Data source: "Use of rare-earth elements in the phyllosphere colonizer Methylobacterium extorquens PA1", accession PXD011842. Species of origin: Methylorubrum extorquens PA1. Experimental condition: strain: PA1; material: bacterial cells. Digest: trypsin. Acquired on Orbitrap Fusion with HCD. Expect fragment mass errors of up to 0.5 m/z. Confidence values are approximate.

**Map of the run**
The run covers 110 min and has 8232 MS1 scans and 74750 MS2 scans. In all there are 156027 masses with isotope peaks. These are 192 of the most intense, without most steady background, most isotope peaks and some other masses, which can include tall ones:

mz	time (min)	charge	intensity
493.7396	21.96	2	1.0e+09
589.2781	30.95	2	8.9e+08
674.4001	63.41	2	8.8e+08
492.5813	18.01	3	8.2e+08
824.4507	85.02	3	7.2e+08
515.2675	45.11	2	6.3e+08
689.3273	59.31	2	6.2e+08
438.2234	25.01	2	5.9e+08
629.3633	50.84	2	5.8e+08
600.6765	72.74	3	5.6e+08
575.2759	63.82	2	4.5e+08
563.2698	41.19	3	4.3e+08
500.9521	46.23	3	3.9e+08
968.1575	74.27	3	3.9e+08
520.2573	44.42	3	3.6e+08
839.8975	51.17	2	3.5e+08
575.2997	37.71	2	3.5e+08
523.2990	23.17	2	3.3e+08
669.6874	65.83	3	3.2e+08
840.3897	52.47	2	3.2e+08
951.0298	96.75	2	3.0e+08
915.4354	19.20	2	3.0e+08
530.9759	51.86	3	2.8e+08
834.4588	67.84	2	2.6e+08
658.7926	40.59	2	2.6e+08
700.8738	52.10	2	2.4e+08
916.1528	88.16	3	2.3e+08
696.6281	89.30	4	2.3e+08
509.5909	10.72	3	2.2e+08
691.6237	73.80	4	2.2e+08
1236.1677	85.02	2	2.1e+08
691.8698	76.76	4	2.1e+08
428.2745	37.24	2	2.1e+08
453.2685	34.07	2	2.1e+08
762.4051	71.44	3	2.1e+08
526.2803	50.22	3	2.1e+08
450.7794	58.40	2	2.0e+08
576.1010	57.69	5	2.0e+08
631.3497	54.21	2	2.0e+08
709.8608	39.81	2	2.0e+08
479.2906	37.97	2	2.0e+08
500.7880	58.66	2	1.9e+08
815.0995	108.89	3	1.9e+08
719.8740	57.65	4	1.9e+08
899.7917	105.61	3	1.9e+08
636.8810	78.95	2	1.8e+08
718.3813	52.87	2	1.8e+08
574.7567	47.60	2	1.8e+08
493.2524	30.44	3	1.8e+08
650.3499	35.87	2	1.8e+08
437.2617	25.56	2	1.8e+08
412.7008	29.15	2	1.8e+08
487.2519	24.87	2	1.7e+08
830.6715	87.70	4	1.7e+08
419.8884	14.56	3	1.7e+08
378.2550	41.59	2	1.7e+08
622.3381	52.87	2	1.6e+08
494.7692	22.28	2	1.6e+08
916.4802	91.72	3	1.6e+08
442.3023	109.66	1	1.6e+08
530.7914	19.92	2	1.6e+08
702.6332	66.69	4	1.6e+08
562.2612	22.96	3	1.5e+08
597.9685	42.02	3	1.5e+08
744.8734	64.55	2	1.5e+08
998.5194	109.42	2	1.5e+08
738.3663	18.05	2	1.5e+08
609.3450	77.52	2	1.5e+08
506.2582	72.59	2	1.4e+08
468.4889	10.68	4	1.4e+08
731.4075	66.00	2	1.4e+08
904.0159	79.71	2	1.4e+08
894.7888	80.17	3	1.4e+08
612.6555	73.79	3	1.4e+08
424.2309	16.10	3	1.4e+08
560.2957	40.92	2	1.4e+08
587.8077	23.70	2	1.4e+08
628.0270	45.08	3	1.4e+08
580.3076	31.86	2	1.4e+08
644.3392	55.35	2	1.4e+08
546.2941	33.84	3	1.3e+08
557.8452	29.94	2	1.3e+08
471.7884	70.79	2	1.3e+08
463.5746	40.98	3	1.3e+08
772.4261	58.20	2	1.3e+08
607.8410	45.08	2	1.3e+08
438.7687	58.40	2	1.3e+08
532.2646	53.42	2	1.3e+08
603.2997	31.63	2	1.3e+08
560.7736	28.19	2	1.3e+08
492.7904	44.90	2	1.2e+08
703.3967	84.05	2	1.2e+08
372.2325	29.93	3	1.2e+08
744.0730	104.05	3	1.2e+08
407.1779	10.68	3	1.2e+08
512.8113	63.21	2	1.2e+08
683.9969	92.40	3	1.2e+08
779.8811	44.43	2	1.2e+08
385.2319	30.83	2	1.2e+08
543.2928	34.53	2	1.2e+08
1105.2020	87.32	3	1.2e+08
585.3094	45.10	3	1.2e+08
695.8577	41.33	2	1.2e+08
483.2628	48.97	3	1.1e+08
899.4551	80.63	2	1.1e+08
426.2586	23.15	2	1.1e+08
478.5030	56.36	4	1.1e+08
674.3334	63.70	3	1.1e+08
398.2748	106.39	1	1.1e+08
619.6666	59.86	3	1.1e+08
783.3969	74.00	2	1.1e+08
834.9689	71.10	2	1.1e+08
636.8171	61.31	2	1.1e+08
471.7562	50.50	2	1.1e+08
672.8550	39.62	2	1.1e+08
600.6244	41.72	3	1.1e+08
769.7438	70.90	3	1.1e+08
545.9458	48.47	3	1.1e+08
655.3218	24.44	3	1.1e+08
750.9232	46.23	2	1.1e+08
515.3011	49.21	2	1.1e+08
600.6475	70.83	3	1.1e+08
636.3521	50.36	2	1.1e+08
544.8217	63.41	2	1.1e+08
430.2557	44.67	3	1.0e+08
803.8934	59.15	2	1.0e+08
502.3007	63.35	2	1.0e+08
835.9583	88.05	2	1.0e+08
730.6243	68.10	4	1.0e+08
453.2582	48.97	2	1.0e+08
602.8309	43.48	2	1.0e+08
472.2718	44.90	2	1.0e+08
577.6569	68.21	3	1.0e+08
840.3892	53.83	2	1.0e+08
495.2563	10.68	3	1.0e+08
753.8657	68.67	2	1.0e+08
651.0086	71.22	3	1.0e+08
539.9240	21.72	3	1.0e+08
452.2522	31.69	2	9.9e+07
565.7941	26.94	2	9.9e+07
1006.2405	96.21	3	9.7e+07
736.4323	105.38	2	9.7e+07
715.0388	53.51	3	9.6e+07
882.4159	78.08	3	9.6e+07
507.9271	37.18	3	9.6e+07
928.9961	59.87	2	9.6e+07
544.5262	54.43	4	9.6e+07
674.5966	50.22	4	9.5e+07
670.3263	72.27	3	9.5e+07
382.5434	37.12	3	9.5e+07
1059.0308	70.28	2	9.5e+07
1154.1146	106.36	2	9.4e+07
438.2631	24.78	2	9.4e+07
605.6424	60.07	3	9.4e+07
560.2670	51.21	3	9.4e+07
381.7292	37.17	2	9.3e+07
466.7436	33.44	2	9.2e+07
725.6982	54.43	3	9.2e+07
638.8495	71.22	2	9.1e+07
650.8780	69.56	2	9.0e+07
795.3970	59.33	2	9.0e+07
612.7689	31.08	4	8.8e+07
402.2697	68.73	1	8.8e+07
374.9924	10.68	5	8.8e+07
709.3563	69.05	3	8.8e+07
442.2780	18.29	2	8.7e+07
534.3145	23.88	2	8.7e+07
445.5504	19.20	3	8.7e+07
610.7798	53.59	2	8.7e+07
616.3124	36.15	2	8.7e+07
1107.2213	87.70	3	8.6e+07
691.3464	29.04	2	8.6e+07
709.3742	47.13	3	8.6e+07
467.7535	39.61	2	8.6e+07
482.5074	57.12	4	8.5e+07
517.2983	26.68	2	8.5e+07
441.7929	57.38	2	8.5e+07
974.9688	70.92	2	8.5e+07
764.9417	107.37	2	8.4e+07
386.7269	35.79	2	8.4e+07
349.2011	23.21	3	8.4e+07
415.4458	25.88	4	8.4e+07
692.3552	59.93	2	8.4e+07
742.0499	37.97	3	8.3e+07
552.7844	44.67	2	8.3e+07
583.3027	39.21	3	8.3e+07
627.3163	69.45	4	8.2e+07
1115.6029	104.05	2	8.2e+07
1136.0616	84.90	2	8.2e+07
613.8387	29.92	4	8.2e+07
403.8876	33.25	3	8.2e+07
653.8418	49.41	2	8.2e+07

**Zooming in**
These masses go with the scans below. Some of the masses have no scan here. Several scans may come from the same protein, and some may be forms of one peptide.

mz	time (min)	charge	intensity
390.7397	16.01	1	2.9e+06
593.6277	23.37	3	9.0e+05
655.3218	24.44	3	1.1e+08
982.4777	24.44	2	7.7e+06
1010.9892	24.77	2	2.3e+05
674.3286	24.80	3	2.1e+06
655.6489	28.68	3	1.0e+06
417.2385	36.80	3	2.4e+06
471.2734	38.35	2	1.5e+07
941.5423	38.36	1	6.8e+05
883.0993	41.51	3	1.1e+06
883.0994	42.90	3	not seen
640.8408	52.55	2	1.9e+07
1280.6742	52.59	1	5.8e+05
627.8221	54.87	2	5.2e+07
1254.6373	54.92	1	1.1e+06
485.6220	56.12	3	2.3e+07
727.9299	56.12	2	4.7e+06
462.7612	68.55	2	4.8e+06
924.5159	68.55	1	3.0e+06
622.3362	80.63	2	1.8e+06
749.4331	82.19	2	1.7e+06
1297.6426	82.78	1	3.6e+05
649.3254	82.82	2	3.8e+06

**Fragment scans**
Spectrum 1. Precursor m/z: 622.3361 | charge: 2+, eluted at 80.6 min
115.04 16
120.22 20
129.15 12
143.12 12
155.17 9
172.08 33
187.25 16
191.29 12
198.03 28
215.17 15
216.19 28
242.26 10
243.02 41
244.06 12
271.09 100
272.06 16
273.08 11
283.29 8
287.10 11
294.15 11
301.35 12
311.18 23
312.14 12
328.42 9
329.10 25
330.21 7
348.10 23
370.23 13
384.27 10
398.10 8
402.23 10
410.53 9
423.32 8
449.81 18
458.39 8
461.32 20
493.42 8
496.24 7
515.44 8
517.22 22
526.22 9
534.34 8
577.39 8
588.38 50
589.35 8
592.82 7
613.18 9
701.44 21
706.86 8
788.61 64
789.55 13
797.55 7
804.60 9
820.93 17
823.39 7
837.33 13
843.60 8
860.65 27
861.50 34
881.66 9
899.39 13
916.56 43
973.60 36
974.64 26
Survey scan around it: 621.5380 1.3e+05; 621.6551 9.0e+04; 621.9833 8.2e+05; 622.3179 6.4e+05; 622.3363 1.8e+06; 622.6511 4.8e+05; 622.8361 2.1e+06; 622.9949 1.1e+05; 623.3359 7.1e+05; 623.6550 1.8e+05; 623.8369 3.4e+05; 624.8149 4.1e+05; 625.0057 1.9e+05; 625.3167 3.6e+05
Possible identities:
  [+42.0106]-ATLQSLADLNR [confident]
Ion assignments:
788.61 y7
588.38 y5
916.56 y8
517.22 y4
701.44 y6
187.25 a2
215.17 b2
789.55 y7 iso1
402.23 y3
384.27 y3-H2O
526.22 b5-NH3
589.35 y5 iso1

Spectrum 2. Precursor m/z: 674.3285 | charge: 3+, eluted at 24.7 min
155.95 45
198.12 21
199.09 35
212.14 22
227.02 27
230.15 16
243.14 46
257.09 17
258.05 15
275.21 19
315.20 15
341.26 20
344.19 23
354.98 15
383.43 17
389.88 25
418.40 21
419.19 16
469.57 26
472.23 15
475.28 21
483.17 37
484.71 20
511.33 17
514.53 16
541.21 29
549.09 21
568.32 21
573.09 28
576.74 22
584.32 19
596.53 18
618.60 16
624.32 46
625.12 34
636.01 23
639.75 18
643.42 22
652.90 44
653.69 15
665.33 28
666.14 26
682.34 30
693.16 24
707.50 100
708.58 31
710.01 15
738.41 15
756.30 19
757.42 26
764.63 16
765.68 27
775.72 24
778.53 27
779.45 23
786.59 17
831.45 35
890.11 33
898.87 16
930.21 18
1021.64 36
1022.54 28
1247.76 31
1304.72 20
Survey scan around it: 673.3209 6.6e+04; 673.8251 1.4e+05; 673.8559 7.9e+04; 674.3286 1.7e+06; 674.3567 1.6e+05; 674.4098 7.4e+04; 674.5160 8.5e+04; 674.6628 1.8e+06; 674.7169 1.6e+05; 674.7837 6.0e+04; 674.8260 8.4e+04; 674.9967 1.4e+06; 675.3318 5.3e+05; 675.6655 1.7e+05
Possible identities:
  [+57.0215]-ANTQTSNPENEAPVHVQK [leaning]
Ion assignments:
707.50 y6
624.32 y11++
243.14 b2
1021.64 y9
890.11 y16++
708.58 y6 iso1
1247.76 y11
1022.54 y9 iso1
778.53 y7
757.42 b7-NH3
389.88 y7++
775.72 y14++
344.19 b3
643.42 b6-NH3
341.26 y9+++
275.21 y2
756.30 b7-H2O or b14++
511.33 y4
472.23 b4

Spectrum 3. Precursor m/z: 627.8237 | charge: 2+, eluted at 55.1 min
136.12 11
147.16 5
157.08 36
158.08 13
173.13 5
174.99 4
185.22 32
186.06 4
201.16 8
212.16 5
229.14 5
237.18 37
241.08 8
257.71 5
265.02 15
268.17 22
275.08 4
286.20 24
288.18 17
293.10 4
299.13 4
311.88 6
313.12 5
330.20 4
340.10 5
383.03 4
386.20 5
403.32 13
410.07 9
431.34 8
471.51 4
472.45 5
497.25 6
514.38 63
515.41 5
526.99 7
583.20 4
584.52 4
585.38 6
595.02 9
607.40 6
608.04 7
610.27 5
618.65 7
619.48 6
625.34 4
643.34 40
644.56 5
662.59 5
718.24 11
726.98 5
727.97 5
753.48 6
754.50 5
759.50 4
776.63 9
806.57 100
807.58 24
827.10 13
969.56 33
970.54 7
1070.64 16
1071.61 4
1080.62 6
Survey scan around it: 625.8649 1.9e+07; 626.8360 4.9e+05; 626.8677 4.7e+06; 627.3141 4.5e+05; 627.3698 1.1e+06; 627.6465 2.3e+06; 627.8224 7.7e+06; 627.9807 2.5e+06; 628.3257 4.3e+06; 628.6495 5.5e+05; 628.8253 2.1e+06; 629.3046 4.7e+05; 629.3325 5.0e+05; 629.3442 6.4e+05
Possible identities:
  ALTYYEPELR [confident]
Ion assignments:
806.57 y6
514.38 y4
643.34 y5
157.08 a2 or y1-H2O
969.56 y7
185.22 b2
286.20 b3
807.58 y6 iso1
268.17 b3-H2O
288.18 y2
1070.64 y8
136.12 Imm-Y
431.34 b4-H2O
970.54 y7 iso1
1080.62 b9
497.25 y4-NH3
515.41 y4 iso1
1071.61 y8 iso1
625.34 y5-H2O

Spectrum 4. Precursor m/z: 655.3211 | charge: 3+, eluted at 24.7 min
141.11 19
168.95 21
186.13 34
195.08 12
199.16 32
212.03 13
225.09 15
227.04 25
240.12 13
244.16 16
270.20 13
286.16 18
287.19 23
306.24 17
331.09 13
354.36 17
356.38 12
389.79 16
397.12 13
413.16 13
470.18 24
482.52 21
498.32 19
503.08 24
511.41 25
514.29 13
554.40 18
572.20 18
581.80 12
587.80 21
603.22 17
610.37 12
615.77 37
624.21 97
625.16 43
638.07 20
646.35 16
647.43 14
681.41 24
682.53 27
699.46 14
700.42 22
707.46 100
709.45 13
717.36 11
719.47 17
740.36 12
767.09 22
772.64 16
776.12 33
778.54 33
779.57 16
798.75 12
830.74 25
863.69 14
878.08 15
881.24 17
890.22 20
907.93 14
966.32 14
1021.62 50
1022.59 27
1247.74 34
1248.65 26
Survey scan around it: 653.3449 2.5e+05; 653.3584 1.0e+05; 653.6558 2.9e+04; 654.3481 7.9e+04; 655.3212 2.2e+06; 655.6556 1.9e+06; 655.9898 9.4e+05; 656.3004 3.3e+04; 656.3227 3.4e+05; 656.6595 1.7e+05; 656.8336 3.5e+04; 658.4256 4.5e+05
Possible identities:
  ANTQTSNPENEAPVHVQK [confident]
Ion assignments:
707.46 y6
624.21 y11++
1021.62 y9
186.13 b2
1247.74 y11
778.54 y7
1022.59 y9 iso1
1248.65 y11 iso1
511.41 y4
681.41 y12++
287.19 b3
890.22 y16++
498.32 b5-H2O
603.22 b6
354.36 y6++
389.79 y7++
779.57 y7 iso1
699.46 b7-H2O
270.20 b3-NH3
610.37 y5
717.36 b7

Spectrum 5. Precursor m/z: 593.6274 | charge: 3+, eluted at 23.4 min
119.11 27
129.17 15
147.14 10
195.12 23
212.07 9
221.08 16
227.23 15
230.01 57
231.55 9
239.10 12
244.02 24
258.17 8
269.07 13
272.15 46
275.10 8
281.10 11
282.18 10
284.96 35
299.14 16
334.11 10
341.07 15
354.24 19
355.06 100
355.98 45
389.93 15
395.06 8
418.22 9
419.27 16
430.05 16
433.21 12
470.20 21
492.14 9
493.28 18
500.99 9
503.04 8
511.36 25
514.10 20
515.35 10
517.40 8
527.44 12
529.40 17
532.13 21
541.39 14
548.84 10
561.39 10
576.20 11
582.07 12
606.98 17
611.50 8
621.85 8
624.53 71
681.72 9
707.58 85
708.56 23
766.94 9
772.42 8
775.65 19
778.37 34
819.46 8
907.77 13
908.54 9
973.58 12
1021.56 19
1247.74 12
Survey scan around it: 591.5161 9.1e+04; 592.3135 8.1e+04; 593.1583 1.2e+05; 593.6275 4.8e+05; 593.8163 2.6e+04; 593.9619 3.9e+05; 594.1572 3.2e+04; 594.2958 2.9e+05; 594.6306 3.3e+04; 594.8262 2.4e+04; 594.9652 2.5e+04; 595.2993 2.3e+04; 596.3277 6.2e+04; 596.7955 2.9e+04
Relative to scan 4, this peptide measures about 185.08 Da lighter. The peaks in common include scan 4's y6, y6++, y7, y7++, y9, y11, y11++ and y12++. Shifted by that mass: that scan's b6 to 418.22 (b4 here), b7 to 532.13 (b5 here).
Possible identities:
  TQTSNPENEAPVHVQK [confident]
Ion assignments:
707.58 y6
624.53 y11++
230.01 b2
778.37 y7
511.36 y4 or y9++
708.56 y6 iso1
532.13 b5
514.10 b5-H2O
354.24 y6++
775.65 y14++
1021.56 y9
493.28 y4-H2O
389.93 y7++
1247.74 y11
576.20 y10++ or b11-H2O++
147.14 y1
212.07 b2-H2O
681.72 y12++
492.14 b9-H2O++
418.22 b4
258.17 y2-NH3
275.10 y2
517.40 y14+++

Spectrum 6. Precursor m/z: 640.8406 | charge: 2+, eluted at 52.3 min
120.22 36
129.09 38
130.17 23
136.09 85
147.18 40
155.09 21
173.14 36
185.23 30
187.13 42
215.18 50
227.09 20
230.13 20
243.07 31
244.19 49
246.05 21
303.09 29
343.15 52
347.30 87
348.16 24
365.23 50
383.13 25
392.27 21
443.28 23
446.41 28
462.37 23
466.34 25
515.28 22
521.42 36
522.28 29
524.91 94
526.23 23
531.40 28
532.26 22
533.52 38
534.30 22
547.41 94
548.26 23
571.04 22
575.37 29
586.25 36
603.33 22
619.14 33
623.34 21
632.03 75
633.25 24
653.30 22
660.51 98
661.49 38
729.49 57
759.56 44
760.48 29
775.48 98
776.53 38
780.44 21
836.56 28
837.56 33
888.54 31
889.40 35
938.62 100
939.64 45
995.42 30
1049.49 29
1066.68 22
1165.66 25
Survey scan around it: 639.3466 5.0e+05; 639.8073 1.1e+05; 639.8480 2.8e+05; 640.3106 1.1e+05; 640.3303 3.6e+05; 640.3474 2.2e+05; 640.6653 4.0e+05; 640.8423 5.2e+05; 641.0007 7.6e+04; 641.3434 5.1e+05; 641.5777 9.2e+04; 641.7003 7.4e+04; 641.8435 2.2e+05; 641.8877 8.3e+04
Possible identities:
  VDQYDITVTVK [confident]
Ion assignments:
938.62 y8
775.48 y7
660.51 y6
547.41 y5
347.30 y3
136.09 Imm-Y
632.03 prec-H2O++
343.15 b3
215.18 b2
939.64 y8 iso1
187.13 a2
147.18 y1
776.53 y7 iso1
129.09 y1-H2O
661.49 y6 iso1
446.41 y4
548.26 y5 iso1
1066.68 y9
603.33 b5-H2O

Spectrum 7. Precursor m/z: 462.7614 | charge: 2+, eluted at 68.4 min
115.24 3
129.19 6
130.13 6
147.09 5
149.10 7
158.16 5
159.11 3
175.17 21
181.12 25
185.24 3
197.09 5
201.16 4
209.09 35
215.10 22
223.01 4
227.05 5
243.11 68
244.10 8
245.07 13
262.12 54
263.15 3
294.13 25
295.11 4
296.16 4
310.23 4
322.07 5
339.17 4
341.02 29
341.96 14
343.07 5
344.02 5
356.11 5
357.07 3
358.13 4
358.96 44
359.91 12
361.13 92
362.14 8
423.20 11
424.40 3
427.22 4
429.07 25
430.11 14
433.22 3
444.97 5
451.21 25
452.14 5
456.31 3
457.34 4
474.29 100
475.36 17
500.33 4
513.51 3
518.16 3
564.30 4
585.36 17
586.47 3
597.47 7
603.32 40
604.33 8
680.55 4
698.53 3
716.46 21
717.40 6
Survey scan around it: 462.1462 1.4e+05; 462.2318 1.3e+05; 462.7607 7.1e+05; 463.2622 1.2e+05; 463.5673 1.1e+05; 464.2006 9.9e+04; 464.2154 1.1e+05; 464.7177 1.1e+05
Possible identities:
  [-17.0265]-QPLEIVSR [confident]
Ion assignments:
474.29 y4
361.13 y3
262.12 y2
358.96 y6++
603.32 y5
209.09 b2
181.12 a2
451.21 b4
294.13 a3
175.17 y1
716.46 y6
585.36 y5-H2O
475.36 y4 iso1
245.07 y2-NH3
423.20 a4
362.14 y3 iso1
604.33 y5 iso1
717.40 y6 iso1
322.07 b3
452.14 b4 iso1
158.16 y1-NH3
457.34 y4-NH3
564.30 b5
586.47 y5-H2O iso1
456.31 y4-H2O
433.22 b4-H2O

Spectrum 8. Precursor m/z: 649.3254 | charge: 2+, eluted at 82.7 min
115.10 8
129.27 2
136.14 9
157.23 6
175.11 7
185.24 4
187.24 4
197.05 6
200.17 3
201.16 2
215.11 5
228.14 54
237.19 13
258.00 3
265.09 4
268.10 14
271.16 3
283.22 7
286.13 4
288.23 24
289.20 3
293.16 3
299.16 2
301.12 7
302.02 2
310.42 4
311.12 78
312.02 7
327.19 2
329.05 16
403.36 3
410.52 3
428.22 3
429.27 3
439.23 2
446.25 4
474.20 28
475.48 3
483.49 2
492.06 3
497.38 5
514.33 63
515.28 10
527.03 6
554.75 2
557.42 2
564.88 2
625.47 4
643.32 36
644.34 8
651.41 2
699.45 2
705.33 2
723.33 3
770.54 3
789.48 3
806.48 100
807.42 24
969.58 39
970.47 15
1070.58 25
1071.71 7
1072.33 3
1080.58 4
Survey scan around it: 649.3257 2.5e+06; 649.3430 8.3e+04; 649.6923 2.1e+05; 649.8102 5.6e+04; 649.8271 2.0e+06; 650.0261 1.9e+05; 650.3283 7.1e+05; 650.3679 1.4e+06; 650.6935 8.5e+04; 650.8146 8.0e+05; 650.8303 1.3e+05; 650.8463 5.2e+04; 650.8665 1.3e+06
Relative to scan 3, this peptide measures about 43.00 Da heavier. Recurring here: scan 3's y2, y4, y5, y6, y7 and y8. Shifted by that mass: scan 3's b2 to 228.14, b3 to 329.05.
Possible identities:
  [+43.0058]-ALTYYEPELR [fairly confident]
Ion assignments:
806.48 y6
311.12 b3-H2O
514.33 y4
228.14 b2
969.58 y7
643.32 y5
474.20 b4-H2O
1070.58 y8
807.42 y6 iso1
288.23 y2
329.05 b3
970.47 y7 iso1
515.28 y4 iso1
136.14 Imm-Y
115.10 b1
644.34 y5 iso1
1071.71 y8 iso1
301.12 a3
175.11 y1
157.23 y1-H2O
497.38 y4-NH3
271.16 y2-NH3
200.17 a2
789.48 y6-NH3

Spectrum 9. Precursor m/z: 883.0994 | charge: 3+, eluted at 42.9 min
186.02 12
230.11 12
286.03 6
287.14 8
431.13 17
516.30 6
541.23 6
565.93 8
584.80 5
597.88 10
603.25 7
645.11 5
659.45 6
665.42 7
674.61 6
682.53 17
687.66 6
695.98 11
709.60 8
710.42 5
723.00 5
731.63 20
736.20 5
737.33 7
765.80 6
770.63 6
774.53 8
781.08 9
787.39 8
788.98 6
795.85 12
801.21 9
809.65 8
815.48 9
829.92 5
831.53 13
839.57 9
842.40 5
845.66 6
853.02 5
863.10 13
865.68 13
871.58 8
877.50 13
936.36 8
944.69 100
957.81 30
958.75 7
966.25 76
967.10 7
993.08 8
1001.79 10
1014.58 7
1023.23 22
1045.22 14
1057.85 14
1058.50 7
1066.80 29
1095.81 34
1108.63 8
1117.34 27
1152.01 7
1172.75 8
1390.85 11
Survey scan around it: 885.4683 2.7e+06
Possible identities:
  ANTQTSNPENEAPVHVQK[+43.0058]LDAQGR [doubtful]
Ion assignments:
966.25 y17++
1066.80 y19++
1117.34 y20++
1023.23 y18++
731.63 y13++
431.13 y4
682.53 y18+++
877.50 prec-H2O+++
795.85 b15++ or y14++
186.02 b2
695.98 y12++
1390.85 y12
597.88 y10++
287.14 b3
603.25 b6
516.30 b5
845.66 b16++
659.45 y6
853.02 y15++

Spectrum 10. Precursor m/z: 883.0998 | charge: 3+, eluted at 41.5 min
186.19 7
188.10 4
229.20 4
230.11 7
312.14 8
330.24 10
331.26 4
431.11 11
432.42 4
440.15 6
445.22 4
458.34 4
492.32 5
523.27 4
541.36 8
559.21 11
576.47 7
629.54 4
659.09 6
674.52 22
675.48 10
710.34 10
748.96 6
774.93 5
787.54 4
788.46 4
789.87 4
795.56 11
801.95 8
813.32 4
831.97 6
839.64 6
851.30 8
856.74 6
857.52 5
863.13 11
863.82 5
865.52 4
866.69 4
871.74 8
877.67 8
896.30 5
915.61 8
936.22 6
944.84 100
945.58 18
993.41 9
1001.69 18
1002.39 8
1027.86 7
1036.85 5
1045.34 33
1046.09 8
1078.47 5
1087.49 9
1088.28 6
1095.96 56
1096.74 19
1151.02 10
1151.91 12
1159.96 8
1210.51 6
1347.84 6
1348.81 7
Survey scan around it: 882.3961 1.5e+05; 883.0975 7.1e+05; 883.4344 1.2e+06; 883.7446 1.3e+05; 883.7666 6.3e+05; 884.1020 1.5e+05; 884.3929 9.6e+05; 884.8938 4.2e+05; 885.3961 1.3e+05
Possible identities:
  [+43.0058]-ANTQTSNPENEAPVHVQKLDAQGR [fairly confident]
Ion assignments:
944.84 y17++
1095.96 y20++
1045.34 y19++
674.52 y12++
1001.69 y18++
1151.91 y10
559.21 b5
431.11 y4
710.34 y13++
330.24 b3
1151.02 y21-H2O++ or y21-NH3++
1159.96 y21++
312.14 b3-H2O
915.61 y8
576.47 y10++
440.15 b4-H2O
1347.84 y12
748.96 b14++
896.30 y16++
787.54 y7
229.20 b2

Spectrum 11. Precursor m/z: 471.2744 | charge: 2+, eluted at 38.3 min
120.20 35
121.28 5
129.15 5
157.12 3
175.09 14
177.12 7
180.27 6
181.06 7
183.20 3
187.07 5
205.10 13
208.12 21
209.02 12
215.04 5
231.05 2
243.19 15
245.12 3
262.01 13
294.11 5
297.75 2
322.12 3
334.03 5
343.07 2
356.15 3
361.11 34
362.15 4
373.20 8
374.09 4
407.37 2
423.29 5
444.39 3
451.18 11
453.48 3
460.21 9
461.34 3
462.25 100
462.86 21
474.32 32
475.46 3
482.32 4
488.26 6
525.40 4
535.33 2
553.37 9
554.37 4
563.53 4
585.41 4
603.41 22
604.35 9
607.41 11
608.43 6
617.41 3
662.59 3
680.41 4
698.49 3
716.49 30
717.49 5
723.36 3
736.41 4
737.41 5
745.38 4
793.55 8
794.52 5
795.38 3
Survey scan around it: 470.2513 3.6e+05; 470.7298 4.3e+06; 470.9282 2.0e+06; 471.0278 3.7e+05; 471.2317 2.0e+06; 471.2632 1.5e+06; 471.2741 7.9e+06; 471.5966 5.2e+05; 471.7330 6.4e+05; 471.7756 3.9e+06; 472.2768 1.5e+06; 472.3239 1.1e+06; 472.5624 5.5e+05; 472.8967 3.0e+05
Relative to scan 7, this peptide measures about 17.03 Da heavier. The peaks in common include that scan's y1, y2, y3, y4, y5 and y6.
Possible identities:
  QPLEIVSR [confident]
Ion assignments:
462.25 prec-H2O++
361.11 y3
474.32 y4
716.49 y6
603.41 y5
208.12 b2-H2O
175.09 y1
262.01 y2
451.18 b4-NH3
604.35 y5 iso1
553.37 a5
717.49 y6 iso1
585.41 y5-H2O
362.15 y3 iso1
680.41 b6
698.49 y6-H2O
245.12 y2-NH3
157.12 y1-H2O
475.46 y4 iso1
322.12 b3-NH3

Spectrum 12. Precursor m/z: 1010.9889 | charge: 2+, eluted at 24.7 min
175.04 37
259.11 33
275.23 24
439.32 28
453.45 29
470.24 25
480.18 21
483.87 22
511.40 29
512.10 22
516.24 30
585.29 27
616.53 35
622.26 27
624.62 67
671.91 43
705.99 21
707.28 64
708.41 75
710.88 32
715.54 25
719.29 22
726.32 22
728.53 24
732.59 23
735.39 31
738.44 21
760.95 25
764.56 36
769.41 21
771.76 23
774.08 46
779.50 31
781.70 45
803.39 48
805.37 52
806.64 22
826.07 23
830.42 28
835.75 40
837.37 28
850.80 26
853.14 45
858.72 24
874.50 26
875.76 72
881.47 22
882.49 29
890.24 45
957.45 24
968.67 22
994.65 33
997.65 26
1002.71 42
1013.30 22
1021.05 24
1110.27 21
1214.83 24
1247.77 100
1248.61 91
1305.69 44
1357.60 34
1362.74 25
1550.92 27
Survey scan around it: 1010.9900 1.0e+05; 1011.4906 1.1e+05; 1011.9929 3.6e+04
Possible identities: no reliable match

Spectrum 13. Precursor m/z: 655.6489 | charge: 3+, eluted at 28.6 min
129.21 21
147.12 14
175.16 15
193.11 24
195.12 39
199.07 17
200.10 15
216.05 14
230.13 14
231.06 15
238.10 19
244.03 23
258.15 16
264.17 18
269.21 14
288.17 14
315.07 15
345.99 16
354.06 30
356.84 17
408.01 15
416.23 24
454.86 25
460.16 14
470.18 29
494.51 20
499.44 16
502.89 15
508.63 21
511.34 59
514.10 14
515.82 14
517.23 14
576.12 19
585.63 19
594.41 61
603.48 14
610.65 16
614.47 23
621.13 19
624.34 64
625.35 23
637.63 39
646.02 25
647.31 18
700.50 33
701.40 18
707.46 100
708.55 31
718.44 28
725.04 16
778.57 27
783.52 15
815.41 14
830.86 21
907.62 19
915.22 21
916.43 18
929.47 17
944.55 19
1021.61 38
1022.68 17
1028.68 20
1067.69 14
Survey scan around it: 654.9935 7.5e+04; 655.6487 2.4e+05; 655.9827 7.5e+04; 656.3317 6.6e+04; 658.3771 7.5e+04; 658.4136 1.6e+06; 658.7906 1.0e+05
Relative to scan 4, the neutral mass is about 0.98 Da heavier. The peaks in common include that scan's y4, y6, y7, y9 and y11++.
Possible identities:
  AN[+0.9840]TQTSNPENEAPVHVQK [fairly confident]
Ion assignments:
707.46 y6
624.34 y11++
594.41 b11++
511.34 y4
1021.61 y9
708.55 y6 iso1
718.44 b7
778.57 y7
416.23 b4
944.55 b9
576.12 y10++
907.62 y8
1022.68 y9 iso1
725.04 y13++
258.15 y2-NH3
147.12 y1
288.17 b3
815.41 b8
517.23 b5

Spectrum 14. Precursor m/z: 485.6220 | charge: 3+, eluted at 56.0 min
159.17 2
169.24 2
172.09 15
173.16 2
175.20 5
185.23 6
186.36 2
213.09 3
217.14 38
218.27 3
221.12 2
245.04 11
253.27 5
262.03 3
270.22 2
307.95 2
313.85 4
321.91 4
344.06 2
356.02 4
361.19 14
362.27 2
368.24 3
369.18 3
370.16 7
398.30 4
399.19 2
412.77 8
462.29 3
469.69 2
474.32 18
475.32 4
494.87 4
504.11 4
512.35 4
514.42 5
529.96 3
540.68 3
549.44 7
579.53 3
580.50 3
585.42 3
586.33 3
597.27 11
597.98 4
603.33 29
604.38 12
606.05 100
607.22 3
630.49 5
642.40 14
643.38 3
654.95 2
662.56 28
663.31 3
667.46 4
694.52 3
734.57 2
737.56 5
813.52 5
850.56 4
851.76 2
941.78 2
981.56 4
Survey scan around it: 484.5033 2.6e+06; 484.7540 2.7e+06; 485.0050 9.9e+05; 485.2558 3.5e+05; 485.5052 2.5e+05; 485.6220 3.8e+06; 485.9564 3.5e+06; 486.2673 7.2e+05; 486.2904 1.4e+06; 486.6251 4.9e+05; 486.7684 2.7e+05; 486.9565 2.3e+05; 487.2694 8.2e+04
Compared with scan 11, the neutral mass is about 513.31 Da heavier. The peaks in common include scan 11's y1, y4 and y5.
Possible identities:
  MILRQPLEIVSR [confident]
Ion assignments:
606.05 y10++
217.14 a2
603.33 y5
662.56 y11++
474.32 y4
642.40 b5
361.19 y3 or b6-H2O++
604.38 y5 iso1
245.04 b2
549.44 y9++
514.42 b4
813.52 y7
175.20 y1
475.32 y4 iso1
981.56 b8
643.38 b5 iso1

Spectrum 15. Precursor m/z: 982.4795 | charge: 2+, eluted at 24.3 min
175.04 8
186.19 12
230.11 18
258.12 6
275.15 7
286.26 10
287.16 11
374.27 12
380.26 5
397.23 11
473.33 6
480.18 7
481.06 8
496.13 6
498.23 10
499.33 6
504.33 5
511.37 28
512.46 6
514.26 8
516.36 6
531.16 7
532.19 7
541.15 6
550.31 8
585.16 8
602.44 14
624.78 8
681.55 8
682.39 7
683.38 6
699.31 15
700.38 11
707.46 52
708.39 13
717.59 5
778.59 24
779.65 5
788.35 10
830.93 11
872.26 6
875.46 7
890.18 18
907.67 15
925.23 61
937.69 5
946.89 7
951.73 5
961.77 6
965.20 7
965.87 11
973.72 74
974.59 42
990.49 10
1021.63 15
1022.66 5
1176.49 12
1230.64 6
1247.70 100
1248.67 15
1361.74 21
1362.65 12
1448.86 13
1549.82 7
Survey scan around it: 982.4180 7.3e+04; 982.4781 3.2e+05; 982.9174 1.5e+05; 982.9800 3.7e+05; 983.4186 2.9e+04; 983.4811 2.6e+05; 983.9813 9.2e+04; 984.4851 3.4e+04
The same neutral mass as scan 4, at another charge and at about the same time. The peaks in common include scan 4's b3, y4, y6, y7, y9, y11, y12++ and y16++.
Possible identities:
  ANTQTSNPENEAPVHVQK [confident]
Ion assignments:
1247.70 y11
973.72 prec-H2O++
707.46 y6
511.37 y4
778.59 y7
1361.74 y12
890.18 y16++
1248.67 y11 iso1
907.67 y8
699.31 b7-H2O
1021.63 y9
708.39 y6 iso1
1448.86 y13
1362.65 y12 iso1
374.27 y3
186.19 b2
287.16 b3
397.23 b4-H2O
498.23 b5-H2O
624.78 y11++
681.55 y12++
1549.82 y14
275.15 y2
1230.64 y11-NH3
258.12 y2-NH3
516.36 b5
512.46 y4 iso1
1022.66 y9 iso1
779.65 y7 iso1

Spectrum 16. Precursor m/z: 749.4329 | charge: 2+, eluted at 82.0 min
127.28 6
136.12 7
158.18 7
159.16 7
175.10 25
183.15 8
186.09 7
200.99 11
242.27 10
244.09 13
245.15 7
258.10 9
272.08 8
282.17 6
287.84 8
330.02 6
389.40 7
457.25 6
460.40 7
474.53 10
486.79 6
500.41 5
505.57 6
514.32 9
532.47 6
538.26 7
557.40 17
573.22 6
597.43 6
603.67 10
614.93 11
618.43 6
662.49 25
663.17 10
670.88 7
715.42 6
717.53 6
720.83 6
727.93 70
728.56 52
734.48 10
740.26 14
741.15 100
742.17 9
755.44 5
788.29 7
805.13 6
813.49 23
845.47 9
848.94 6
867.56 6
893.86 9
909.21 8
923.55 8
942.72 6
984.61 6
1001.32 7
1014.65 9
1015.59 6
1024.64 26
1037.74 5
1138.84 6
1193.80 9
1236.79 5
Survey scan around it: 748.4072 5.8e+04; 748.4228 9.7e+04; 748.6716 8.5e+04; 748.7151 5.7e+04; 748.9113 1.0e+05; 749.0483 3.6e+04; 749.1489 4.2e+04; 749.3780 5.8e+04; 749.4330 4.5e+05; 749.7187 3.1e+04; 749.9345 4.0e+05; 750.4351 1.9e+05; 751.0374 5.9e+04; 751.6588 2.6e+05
Compared with scan 14, this peptide measures about 43.01 Da heavier. Recurring here: scan 14's y4, y5 and y7. Shifted by that mass: that scan's b4 to 557.40, b8 to 1024.64.
Possible identities:
  [+43.0058]-MILRQPLEIVSR [leaning]
Ion assignments:
1024.64 b8
175.10 b1 or y1
662.49 y11++ or b11++
813.49 y7
557.40 b4
740.26 prec-H2O++
244.09 y2-H2O
603.67 y5
474.53 y4
1193.80 y10-NH3
923.55 y8-H2O
158.18 y1-NH3
457.25 y4-NH3
867.56 a7
1236.79 b10

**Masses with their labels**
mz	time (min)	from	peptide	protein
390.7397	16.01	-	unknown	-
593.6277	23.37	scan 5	TQTSNPENEAPVHVQK	rpsI
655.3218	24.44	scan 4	ANTQTSNPENEAPVHVQK	rpsI
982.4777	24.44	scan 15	ANTQTSNPENEAPVHVQK	rpsI
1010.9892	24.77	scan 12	unknown	-
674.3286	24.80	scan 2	[+57.0215]-ANTQTSNPENEAPVHVQK (uncertain)	rpsI, if the peptide is right
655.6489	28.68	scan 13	AN[+0.9840]TQTSNPENEAPVHVQK	rpsI
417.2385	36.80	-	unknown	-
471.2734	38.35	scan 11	QPLEIVSR	rpsI
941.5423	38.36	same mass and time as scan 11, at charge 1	QPLEIVSR	rpsI
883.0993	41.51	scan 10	[+43.0058]-ANTQTSNPENEAPVHVQKLDAQGR	rpsI
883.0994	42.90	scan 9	ANTQTSNPENEAPVHVQK[+43.0058]LDAQGR (only a guess)	rpsI, if the peptide is right
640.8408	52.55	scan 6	VDQYDITVTVK	rpsI
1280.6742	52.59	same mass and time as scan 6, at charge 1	VDQYDITVTVK	rpsI
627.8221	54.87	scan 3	ALTYYEPELR	rpsI
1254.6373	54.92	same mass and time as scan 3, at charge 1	ALTYYEPELR	rpsI
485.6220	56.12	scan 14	MILRQPLEIVSR	rpsI
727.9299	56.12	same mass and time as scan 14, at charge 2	MILRQPLEIVSR	rpsI
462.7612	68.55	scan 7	[-17.0265]-QPLEIVSR	rpsI
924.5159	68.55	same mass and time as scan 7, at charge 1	[-17.0265]-QPLEIVSR	rpsI
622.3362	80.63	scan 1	[+42.0106]-ATLQSLADLNR	rpsI
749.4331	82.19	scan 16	[+43.0058]-MILRQPLEIVSR (uncertain)	rpsI, if the peptide is right
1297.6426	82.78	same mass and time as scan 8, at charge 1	[+43.0058]-ALTYYEPELR	rpsI
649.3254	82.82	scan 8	[+43.0058]-ALTYYEPELR	rpsI

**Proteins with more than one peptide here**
- Scans 1, 3, 4, 5, 6, 7, 8, 10, 11, 13, 14 and 15: 8 peptides of Small ribosomal subunit protein uS9 (rpsI, A9W606, Methylorubrum extorquens). These scans cover residues 2-36, 77-99 and 117-126 of its 161 residues. Scans 2, 9 and 16 may belong here too.